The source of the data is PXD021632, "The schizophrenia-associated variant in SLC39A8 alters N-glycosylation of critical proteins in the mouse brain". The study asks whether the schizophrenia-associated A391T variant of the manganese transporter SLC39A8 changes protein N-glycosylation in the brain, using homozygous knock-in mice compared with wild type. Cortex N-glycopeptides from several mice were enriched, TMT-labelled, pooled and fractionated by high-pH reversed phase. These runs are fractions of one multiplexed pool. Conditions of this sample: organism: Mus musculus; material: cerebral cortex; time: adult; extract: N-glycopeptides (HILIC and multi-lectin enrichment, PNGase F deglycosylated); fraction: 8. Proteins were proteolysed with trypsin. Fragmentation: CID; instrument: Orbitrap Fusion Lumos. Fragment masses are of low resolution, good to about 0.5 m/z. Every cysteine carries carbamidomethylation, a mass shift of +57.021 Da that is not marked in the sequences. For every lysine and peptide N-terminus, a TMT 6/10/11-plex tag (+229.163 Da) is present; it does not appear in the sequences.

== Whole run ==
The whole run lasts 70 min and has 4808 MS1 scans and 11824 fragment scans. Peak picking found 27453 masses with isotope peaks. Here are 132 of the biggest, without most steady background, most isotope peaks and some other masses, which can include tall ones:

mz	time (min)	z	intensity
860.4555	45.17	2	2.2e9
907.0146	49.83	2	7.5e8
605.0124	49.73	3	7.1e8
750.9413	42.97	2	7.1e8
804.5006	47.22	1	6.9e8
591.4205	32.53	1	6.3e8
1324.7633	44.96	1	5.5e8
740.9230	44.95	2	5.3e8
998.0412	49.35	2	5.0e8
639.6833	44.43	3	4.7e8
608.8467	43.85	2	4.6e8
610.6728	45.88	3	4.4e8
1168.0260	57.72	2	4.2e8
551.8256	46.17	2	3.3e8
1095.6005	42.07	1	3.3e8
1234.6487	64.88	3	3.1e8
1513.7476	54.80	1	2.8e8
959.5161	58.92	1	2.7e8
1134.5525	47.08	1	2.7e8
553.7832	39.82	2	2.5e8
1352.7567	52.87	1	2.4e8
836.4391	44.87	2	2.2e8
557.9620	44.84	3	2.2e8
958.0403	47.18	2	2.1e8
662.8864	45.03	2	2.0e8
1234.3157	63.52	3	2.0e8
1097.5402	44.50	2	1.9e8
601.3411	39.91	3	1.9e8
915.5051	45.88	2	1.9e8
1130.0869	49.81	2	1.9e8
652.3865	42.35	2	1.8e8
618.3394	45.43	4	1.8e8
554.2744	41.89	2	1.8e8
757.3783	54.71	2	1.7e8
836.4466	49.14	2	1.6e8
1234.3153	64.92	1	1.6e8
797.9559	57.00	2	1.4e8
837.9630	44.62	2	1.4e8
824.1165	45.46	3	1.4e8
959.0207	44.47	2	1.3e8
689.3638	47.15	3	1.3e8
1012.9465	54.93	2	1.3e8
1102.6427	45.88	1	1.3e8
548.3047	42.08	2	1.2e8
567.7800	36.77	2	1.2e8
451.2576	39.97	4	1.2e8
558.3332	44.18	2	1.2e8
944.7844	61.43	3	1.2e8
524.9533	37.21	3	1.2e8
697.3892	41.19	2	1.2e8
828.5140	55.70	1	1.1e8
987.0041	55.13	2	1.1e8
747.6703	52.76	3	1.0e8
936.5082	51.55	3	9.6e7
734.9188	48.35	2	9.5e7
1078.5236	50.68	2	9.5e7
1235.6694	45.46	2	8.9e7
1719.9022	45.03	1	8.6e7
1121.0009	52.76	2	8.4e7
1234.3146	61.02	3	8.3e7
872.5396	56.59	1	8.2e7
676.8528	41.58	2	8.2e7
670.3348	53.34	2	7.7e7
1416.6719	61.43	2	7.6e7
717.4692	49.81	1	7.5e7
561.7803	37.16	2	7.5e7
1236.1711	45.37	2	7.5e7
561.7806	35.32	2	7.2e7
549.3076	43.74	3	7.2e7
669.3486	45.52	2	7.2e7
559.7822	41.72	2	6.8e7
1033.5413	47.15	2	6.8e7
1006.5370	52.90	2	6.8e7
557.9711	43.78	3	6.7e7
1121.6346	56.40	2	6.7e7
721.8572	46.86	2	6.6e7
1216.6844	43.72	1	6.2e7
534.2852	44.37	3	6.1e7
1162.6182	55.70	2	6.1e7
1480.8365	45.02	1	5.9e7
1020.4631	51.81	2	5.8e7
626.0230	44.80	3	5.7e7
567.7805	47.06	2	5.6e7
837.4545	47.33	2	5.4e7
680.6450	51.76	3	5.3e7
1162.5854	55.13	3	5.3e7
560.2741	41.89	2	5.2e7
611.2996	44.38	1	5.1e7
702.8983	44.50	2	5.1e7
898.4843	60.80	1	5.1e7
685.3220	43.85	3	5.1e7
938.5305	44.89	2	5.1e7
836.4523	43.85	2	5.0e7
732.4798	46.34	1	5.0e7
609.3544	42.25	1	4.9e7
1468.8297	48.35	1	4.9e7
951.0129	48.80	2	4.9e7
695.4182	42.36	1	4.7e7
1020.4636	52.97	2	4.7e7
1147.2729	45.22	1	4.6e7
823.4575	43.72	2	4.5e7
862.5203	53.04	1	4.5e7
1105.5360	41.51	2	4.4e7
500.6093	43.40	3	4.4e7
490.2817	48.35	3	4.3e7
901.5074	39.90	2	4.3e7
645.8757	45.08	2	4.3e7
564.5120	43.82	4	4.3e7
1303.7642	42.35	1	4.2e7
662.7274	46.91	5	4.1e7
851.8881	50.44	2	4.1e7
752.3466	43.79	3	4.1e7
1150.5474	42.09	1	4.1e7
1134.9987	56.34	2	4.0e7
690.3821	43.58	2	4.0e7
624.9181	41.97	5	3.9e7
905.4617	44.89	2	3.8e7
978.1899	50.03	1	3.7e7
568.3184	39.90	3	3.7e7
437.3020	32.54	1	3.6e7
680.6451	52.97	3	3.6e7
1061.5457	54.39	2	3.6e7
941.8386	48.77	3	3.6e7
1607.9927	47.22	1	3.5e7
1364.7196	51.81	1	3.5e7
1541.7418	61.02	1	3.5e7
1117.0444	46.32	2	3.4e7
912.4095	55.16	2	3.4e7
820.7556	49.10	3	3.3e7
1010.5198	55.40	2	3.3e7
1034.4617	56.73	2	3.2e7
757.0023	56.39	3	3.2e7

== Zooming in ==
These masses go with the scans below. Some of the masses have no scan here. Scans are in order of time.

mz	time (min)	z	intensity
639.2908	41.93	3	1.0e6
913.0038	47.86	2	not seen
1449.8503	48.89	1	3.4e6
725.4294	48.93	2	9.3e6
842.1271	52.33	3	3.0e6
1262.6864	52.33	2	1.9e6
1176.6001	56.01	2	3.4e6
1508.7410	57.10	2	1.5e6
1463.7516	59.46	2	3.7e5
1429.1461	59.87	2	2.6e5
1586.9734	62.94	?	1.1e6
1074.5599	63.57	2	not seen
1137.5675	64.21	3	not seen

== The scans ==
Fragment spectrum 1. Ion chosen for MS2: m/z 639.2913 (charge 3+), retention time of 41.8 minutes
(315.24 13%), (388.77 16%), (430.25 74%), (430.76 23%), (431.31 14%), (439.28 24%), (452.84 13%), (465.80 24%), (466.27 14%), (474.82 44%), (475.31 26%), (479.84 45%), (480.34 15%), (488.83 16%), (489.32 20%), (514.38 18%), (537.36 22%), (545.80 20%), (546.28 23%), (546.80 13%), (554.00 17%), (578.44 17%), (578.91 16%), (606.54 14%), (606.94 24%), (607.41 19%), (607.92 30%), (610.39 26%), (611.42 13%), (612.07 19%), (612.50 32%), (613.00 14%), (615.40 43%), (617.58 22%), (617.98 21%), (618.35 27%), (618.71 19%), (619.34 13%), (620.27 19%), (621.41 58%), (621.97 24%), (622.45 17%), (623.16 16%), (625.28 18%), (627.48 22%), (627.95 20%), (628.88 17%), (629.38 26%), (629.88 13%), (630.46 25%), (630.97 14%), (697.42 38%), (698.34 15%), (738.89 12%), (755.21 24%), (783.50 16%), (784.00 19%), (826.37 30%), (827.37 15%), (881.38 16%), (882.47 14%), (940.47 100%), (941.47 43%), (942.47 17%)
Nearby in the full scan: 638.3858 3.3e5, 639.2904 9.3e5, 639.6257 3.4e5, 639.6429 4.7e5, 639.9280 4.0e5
Matched peaks: b_3++ at 315.24; b_4++ at 388.77; b_5++ at 439.28; b_6-H2O++ at 479.84; b_6++ at 488.83; b_2 at 514.38; y_4 at 537.36; b_7++ at 545.80; b_8++ at 610.39; b_3 at 629.38; y_5 at 697.42; y_5 isotope at 698.34; y_6 at 826.37; y_6 isotope at 827.37; y_7 at 940.47; y_7 isotope at 941.47
Ranking:
#1 FHN(+0.98)M(+15.99)TVNECFQSR	98%

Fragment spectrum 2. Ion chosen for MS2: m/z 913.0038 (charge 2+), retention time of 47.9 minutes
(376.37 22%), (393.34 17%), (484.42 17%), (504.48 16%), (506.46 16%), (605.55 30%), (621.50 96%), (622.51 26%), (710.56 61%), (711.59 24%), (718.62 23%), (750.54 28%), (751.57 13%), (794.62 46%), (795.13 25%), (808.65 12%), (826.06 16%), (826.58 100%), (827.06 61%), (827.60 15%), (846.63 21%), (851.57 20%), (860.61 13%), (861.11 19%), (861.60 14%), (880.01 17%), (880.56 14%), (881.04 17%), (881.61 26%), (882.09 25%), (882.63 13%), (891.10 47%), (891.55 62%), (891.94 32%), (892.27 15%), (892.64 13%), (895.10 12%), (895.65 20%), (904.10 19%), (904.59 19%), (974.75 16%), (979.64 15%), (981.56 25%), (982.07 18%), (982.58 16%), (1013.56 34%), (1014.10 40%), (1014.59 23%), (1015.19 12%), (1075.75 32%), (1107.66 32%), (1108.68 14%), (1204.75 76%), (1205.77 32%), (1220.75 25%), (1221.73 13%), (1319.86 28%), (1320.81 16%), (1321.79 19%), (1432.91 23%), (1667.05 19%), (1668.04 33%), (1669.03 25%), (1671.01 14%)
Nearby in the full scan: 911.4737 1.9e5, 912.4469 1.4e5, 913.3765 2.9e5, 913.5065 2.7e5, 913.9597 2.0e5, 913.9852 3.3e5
Matched peaks: y_1 at 376.37; b_1 at 393.34; y_2 at 504.48; b_2 at 506.46; y_3 at 605.55; b_3 at 621.50; b_3 isotope at 622.51; y_4 at 718.62; b_4 at 750.54; b_4 isotope at 751.57; y_5 at 846.63; b_5 at 851.57; prec-H2O++ at 904.10; y_6 at 974.75; b_6 at 979.64; y_7 at 1075.75; b_7 at 1107.66; b_7 isotope at 1108.68; y_8 at 1204.75; y_8 isotope at 1205.77; b_8 at 1220.75; b_8 isotope at 1221.73; y_9 at 1319.86; y_9 isotope at 1320.81; b_9 at 1321.79; y_10 at 1432.91
Ranking:
#1 YLN(+0.98)ETQQLTQK	99%

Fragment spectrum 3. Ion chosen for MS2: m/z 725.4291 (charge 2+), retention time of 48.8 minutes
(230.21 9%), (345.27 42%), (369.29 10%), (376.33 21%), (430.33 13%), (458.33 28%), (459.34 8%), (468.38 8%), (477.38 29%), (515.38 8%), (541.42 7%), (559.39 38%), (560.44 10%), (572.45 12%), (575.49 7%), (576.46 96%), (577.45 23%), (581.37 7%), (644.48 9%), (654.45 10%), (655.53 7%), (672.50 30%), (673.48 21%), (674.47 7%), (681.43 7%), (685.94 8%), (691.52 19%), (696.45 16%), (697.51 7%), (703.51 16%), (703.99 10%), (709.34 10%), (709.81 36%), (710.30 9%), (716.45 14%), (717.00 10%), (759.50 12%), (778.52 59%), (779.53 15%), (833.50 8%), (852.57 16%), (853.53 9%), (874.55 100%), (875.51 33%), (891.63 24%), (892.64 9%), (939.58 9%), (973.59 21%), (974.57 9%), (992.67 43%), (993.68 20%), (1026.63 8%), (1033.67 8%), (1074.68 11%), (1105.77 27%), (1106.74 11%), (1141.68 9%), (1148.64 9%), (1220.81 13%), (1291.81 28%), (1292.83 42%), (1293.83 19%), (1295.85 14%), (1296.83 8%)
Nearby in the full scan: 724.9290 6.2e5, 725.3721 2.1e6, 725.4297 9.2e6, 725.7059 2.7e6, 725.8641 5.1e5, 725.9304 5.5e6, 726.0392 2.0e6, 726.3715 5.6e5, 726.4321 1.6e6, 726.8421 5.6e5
Matched peaks: b_1 at 345.27; y_1 at 376.33; a_2 at 430.33; b_2 at 458.33; y_2 at 477.38; b_3-H2O at 541.42; b_3 at 559.39; b_3 isotope at 560.44; y_3 at 576.46; y_3 isotope at 577.45; a_4 at 644.48; b_4-H2O at 654.45; b_4 at 672.50; y_4 at 691.52; prec-H2O++ at 716.45; b_5 at 759.50; y_5 at 778.52; y_5 isotope at 779.53; b_6 at 874.55; b_6 isotope at 875.51; y_6 at 891.63; y_6 isotope at 892.64; b_7 at 973.59; b_7 isotope at 974.57; y_7 at 992.67; y_7 isotope at 993.68; b_8 at 1074.68; y_8 at 1105.77; y_8 isotope at 1106.74
Ranking:
#1 DITISN(+0.98)VTK	99%

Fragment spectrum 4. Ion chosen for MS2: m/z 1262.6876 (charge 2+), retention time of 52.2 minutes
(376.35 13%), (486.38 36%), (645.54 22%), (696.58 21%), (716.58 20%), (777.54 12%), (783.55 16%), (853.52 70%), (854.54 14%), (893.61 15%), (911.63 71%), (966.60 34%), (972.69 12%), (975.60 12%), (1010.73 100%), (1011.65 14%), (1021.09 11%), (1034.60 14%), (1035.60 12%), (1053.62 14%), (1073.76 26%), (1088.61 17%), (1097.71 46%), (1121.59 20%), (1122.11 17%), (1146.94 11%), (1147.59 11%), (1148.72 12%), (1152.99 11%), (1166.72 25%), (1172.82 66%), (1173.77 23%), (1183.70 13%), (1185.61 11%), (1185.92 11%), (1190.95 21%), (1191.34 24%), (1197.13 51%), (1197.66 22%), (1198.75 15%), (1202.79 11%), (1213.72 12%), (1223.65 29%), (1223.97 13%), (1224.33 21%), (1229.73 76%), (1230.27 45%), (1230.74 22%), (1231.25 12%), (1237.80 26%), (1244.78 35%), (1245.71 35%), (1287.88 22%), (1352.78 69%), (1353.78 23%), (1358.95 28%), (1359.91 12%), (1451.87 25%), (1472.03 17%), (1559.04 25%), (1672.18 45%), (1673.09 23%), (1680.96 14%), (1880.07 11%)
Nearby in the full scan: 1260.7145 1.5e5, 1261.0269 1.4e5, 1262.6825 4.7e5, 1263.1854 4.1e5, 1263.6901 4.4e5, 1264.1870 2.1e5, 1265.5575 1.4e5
Matched peaks: y_1 at 376.35; y_4 at 645.54; y_5 at 716.58; b_5 at 853.52; b_5 isotope at 854.54; b_6 at 966.60; y_7 at 972.69; b_7 at 1053.62; y_8 at 1073.76; b_8-H2O at 1148.72; b_8 at 1166.72; y_9 at 1172.82; y_9 isotope at 1173.77; b_9 at 1237.80; y_10 at 1287.88; b_10 at 1352.78; b_10 isotope at 1353.78; y_11 at 1358.95; y_11 isotope at 1359.91; b_11 at 1451.87; y_12 at 1472.03; y_13 at 1559.04; y_14 at 1672.18; y_14 isotope at 1673.09; b_13 at 1680.96; b_15 at 1880.07
Ranking:
#1 HNEQN(+0.98)LSLADVTQQAGLVK	80%
#2 HN(+0.98)EQNLSLADVTQQAGLVK	15%

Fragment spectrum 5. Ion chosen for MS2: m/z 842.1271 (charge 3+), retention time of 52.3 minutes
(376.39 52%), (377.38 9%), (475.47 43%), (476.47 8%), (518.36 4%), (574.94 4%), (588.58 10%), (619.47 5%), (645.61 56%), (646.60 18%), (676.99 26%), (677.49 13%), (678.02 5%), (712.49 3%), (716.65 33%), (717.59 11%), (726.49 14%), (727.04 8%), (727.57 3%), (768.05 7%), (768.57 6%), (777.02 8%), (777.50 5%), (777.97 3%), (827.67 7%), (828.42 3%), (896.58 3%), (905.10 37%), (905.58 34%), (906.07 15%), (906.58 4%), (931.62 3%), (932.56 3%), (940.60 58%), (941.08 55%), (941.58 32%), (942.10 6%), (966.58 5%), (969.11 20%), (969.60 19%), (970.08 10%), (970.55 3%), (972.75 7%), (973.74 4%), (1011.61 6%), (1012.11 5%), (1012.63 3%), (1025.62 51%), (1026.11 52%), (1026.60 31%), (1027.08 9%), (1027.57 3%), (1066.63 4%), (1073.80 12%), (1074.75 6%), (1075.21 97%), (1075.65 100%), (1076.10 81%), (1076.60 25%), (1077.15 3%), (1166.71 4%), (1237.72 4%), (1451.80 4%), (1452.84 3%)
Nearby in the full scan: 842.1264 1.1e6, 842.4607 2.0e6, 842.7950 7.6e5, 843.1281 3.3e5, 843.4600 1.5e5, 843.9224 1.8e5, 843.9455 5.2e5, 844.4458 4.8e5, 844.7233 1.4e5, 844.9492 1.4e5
Matched peaks: y_1 at 376.39; y_1 isotope at 377.38; y_2 at 475.47; y_2 isotope at 476.47; y_3 at 588.58; b_9++ at 619.47; y_4 at 645.61; y_4 isotope at 646.60; b_10++ at 676.99; y_5 at 716.65; y_5 isotope at 717.59; b_11++ at 726.49; b_12-H2O++ at 768.05; b_12++ at 777.02; b_14++ at 905.10; b_15-H2O++ at 931.62; b_15++ at 940.60; b_6 at 966.58; b_16++ at 969.11; y_7 at 972.75; y_7 isotope at 973.74; b_17++ at 1025.62; y_8 at 1073.80; y_8 isotope at 1074.75; b_18++ at 1075.21; b_8 at 1166.71; b_9 at 1237.72; b_11 at 1451.80; b_11 isotope at 1452.84
Ranking:
#1 HNEQN(+0.98)LSLADVTQQAGLVK	45%
#2 HN(+0.98)EQNLSLADVTQQAGLVK	40%
#3 HNEQ(+0.98)NLSLADVTQQAGLVK	5%

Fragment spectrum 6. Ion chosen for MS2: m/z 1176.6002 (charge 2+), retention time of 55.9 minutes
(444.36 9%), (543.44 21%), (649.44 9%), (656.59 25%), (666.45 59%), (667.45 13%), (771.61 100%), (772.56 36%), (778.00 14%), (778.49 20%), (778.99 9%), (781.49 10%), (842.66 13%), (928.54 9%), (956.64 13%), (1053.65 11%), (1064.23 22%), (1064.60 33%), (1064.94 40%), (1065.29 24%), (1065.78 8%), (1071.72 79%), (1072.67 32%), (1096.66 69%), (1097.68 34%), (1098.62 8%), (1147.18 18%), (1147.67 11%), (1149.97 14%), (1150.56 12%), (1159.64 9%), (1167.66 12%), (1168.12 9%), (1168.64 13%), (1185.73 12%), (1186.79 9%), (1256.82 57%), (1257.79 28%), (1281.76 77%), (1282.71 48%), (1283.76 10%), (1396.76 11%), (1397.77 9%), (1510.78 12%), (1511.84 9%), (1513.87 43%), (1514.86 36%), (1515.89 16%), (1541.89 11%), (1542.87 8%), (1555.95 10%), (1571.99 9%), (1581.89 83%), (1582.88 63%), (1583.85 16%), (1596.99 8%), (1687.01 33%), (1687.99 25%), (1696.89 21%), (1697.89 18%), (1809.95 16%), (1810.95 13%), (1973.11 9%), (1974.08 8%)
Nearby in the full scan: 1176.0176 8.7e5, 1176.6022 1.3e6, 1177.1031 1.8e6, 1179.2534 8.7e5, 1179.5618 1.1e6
Matched peaks: b_2 at 444.36; b_3 at 543.44; y_5-NH3 at 649.44; b_4 at 656.59; y_5 at 666.45; y_5 isotope at 667.45; b_5 at 771.61; b_5 isotope at 772.56; y_6 at 781.49; b_6 at 842.66; y_7 at 928.54; b_7 at 956.64; b_8-H2O at 1053.65; b_8 at 1071.72; b_8 isotope at 1072.67; y_9 at 1096.66; y_9 isotope at 1097.68; y_10 at 1167.66; b_9 at 1185.73; b_9 isotope at 1186.79; b_10 at 1256.82; b_10 isotope at 1257.79; y_11 at 1281.76; y_11 isotope at 1282.71; y_12 at 1396.76; y_12 isotope at 1397.77; y_13 at 1510.78; y_13 isotope at 1511.84; b_13 at 1571.99; y_14 at 1581.89; y_14 isotope at 1582.88; b_14 at 1687.01; b_14 isotope at 1687.99; y_15 at 1696.89; y_15 isotope at 1697.89; y_16 at 1809.95; y_16 isotope at 1810.95
Ranking:
#1 ITVLDANDNAPAFN(+0.98)QSLYR	98%

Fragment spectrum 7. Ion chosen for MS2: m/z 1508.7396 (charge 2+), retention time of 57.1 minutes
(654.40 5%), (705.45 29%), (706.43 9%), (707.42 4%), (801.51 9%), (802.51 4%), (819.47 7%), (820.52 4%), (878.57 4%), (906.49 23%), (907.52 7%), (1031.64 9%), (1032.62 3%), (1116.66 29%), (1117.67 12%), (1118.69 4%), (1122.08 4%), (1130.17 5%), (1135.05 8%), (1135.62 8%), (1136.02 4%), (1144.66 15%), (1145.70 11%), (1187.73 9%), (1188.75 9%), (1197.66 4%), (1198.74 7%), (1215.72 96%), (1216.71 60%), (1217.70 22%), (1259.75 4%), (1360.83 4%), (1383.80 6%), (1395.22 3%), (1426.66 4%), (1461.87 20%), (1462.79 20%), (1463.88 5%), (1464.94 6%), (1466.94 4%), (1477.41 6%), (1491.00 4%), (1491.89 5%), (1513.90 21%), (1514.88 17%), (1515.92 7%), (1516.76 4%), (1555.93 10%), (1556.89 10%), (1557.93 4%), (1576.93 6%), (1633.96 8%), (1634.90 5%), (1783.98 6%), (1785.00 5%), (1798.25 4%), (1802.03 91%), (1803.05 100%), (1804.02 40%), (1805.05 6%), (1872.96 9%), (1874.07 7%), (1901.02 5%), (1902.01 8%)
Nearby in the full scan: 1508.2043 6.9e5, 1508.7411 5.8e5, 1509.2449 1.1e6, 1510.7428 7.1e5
Matched peaks: y_3 at 654.40; b_5 at 705.45; b_5 isotope at 706.43; y_4 or b_6-H2O at 801.51; b_6 at 819.47; b_6 isotope at 820.52; a_7 at 878.57; b_7 at 906.49; b_7 isotope at 907.52; y_6 at 1031.64; y_6 isotope at 1032.62; b_9 at 1116.66; b_9 isotope at 1117.67; y_7 at 1144.66; y_7 isotope at 1145.70; a_10 at 1187.73; b_10-H2O at 1197.66; b_10-NH3 at 1198.74; b_10 at 1215.72; b_10 isotope at 1216.71; y_8 at 1259.75; y_9 at 1360.83; b_12 at 1383.80; y_10 at 1461.87; y_10 isotope at 1462.79; b_14 at 1555.93; b_14 isotope at 1556.89; y_11 at 1576.93; y_12 at 1633.96; y_12 isotope at 1634.90; y_14-H2O at 1783.98; y_14 at 1802.03; y_14 isotope at 1803.05; b_17 at 1872.96; b_17 isotope at 1874.07; y_15 at 1901.02
Ranking:
#1 MTAGDNSPLVPAGDTTN(+0.98)ITEFYN(+0.98)K	98%

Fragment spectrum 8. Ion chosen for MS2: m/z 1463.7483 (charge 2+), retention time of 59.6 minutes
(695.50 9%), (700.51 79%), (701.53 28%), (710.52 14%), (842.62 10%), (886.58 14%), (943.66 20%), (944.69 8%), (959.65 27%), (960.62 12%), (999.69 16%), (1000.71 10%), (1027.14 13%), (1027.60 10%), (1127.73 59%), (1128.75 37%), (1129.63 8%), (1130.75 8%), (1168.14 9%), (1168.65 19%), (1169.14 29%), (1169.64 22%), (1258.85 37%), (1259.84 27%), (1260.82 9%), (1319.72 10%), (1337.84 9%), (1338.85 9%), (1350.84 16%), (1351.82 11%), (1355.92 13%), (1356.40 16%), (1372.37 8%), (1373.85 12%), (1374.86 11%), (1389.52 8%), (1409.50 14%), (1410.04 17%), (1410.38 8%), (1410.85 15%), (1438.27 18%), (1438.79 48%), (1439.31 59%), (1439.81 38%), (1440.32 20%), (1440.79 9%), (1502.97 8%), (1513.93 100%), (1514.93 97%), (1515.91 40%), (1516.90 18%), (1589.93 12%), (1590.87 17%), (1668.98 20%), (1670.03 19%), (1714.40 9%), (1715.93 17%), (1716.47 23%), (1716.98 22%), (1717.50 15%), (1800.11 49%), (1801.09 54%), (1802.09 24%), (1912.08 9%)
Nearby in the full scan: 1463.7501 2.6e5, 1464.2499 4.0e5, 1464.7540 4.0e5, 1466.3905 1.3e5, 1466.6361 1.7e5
Matched peaks: y_4 at 695.50; b_4 at 700.51; b_4 isotope at 701.53; y_5 at 842.62; b_6 at 886.58; y_6 at 943.66; y_6 isotope at 944.69; b_7 at 999.69; b_7 isotope at 1000.71; b_8 at 1127.73; b_8 isotope at 1128.75; y_9 at 1258.85; y_9 isotope at 1259.84; b_10 at 1337.84; y_10-H2O at 1355.92; y_10 at 1373.85; y_10 isotope at 1374.86; y_11 at 1502.97; y_12 at 1589.93; b_13 at 1668.98; b_13 isotope at 1670.03; y_14 at 1800.11; y_14 isotope at 1801.09
Ranking:
#1 QLNN(+0.98)GELQPLSEN(+0.98)TTLTFMSTK	90%
#2 QLN(+0.98)NGELQPLSEN(+0.98)TTLTFMSTK	5%

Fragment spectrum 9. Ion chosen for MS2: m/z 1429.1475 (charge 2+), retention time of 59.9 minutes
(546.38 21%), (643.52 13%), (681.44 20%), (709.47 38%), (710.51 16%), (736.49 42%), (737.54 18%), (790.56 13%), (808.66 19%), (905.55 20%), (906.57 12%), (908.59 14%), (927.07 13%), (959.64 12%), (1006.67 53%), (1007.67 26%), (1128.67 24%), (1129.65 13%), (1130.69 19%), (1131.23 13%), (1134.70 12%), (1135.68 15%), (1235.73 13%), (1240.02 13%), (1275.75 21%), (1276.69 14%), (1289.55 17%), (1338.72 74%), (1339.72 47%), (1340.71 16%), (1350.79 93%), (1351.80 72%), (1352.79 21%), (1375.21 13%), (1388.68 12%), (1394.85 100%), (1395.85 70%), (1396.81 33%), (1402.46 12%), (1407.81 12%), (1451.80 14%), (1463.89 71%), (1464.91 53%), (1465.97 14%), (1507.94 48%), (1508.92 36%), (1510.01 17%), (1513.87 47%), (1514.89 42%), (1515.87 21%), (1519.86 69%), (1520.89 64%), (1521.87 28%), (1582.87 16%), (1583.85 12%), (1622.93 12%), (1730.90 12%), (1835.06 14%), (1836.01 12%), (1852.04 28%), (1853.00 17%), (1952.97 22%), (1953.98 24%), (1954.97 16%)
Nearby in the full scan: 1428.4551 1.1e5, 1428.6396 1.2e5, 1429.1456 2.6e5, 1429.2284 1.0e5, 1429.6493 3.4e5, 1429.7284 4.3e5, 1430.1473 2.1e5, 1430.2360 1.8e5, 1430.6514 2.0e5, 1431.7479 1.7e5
Matched peaks: b_4 at 546.38; a_5 at 681.44; b_5 at 709.47; b_5 isotope at 710.51; y_6 at 736.49; y_6 isotope at 737.54; b_7 at 905.55; b_7 isotope at 906.57; y_8 at 908.59; y_10 at 1128.67; y_10 isotope at 1129.65; y_11 at 1275.75; y_11 isotope at 1276.69; b_11 at 1338.72; b_11 isotope at 1339.72; y_12-H2O at 1388.68; b_12 at 1451.80; y_13 at 1519.86; y_13 isotope at 1520.89; b_13 at 1582.87; b_13 isotope at 1583.85; y_17 at 1952.97; y_17 isotope at 1953.98
Ranking:
#1 GN(+0.98)GSYPVGCTDLMFGYGN(+0.98)ESVFVR	85%
#2 something unlisted	15%

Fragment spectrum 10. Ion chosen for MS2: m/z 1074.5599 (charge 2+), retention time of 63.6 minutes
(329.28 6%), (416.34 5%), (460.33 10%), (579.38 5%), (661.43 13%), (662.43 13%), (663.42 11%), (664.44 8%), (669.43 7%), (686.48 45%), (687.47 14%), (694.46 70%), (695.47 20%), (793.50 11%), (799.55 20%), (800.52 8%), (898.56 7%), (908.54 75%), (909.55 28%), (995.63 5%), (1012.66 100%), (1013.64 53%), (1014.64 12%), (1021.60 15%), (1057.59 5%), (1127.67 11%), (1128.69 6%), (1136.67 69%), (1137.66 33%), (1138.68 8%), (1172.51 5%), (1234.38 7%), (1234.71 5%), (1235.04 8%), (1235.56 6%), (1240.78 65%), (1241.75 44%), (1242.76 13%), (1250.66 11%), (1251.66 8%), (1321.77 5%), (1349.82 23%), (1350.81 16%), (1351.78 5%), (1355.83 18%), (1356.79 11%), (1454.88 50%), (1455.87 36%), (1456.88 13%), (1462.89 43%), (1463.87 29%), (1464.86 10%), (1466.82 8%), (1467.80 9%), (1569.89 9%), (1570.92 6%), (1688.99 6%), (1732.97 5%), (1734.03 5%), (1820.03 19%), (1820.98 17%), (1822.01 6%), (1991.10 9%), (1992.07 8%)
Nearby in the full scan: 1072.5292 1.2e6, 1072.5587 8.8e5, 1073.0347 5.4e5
Matched peaks: b_1 at 329.28; b_2 at 416.34; y_3 at 460.33; b_3 at 579.38; y_5 at 686.48; y_5 isotope at 687.47; b_4 at 694.46; b_4 isotope at 695.47; b_5 at 793.50; y_6 at 799.55; y_6 isotope at 800.52; y_7 at 898.56; b_6 at 908.54; b_6 isotope at 909.55; y_8-NH3 at 995.63; y_8 at 1012.66; y_8 isotope at 1013.64; b_7 at 1021.60; y_9 at 1127.67; y_9 isotope at 1128.69; b_8 at 1136.67; b_8 isotope at 1137.66; y_10 at 1240.78; y_10 isotope at 1241.75; b_9 at 1250.66; b_9 isotope at 1251.66; a_10 at 1321.77; b_10 at 1349.82; b_10 isotope at 1350.81; y_11 at 1355.83; y_11 isotope at 1356.79; y_12 at 1454.88; y_12 isotope at 1455.87; b_11 at 1462.89; b_11 isotope at 1463.87; y_13 at 1569.89; y_13 isotope at 1570.92; b_13 at 1688.99; y_14 at 1732.97; y_14 isotope at 1734.03; y_15 at 1820.03; y_15 isotope at 1820.98
Ranking:
#1 VSYDVDLDNVLPEWVR	99%

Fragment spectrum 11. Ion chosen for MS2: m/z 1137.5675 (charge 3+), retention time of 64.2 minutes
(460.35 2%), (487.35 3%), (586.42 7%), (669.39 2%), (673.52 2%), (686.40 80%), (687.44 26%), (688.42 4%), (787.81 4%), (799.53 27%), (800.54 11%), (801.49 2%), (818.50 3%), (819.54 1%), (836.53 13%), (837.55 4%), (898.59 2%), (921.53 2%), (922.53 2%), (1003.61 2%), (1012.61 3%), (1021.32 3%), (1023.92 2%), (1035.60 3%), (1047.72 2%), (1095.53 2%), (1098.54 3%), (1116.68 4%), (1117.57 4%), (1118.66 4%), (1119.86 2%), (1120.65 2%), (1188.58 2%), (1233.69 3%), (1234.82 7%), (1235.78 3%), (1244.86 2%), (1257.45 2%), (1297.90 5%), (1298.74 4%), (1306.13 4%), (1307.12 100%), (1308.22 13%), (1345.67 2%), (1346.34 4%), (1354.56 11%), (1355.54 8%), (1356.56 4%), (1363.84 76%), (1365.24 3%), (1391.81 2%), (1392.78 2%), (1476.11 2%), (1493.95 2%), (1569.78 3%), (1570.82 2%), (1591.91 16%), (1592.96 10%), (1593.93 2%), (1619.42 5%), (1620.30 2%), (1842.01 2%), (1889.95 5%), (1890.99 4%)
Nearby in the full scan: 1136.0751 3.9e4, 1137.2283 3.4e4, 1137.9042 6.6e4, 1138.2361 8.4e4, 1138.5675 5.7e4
Compared with scan 10, this peptide measures about 1262.58 Da heavier. Shared peaks include scan 10's y_3, y_5, y_6, y_7, y_8 and y_13. Moved by the same mass: that scan's b_1 to 1591.91 (b_14 here), b_3 to 1842.01 (b_16 here).
Matched peaks: y_3 at 460.35; b_3 at 487.35; b_4 at 586.42; y_5 at 686.40; y_5 isotope at 687.44; y_6 at 799.53; y_6 isotope at 800.54; b_6-H2O at 818.50; b_6-H2O isotope at 819.54; b_6 at 836.53; b_6 isotope at 837.55; y_7 at 898.59; b_16++ at 921.53; y_8 at 1012.61; b_9 at 1118.66; b_9 isotope at 1119.86; b_10 at 1233.69; b_23-H2O++ at 1297.90; b_23++ at 1307.12; b_24-H2O++ at 1354.56; b_12 at 1391.81; b_12 isotope at 1392.78; y_13 at 1569.78; y_13 isotope at 1570.82; b_14 at 1591.91; b_14 isotope at 1592.96; b_16 at 1842.01
Ranking:
#1 SAVVSYPNADSATVSYDVDLDNVLPEWVR	99%

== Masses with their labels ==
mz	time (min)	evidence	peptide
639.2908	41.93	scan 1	FHN(+0.98)M(+15.99)TVNECFQSR
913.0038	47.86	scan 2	YLN(+0.98)ETQQLTQK
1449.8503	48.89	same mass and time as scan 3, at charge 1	DITISN(+0.98)VTK
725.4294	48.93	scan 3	DITISN(+0.98)VTK
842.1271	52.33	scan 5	HNEQN(+0.98)LSLADVTQQAGLVK (site uncertain)
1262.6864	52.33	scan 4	HNEQN(+0.98)LSLADVTQQAGLVK (site uncertain)
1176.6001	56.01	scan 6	ITVLDANDNAPAFN(+0.98)QSLYR
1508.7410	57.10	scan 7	MTAGDNSPLVPAGDTTN(+0.98)ITEFYN(+0.98)K
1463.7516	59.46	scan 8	QLNN(+0.98)GELQPLSEN(+0.98)TTLTFMSTK (site uncertain)
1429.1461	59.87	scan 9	GN(+0.98)GSYPVGCTDLMFGYGN(+0.98)ESVFVR
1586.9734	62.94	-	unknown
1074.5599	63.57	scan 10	VSYDVDLDNVLPEWVR
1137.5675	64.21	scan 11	SAVVSYPNADSATVSYDVDLDNVLPEWVR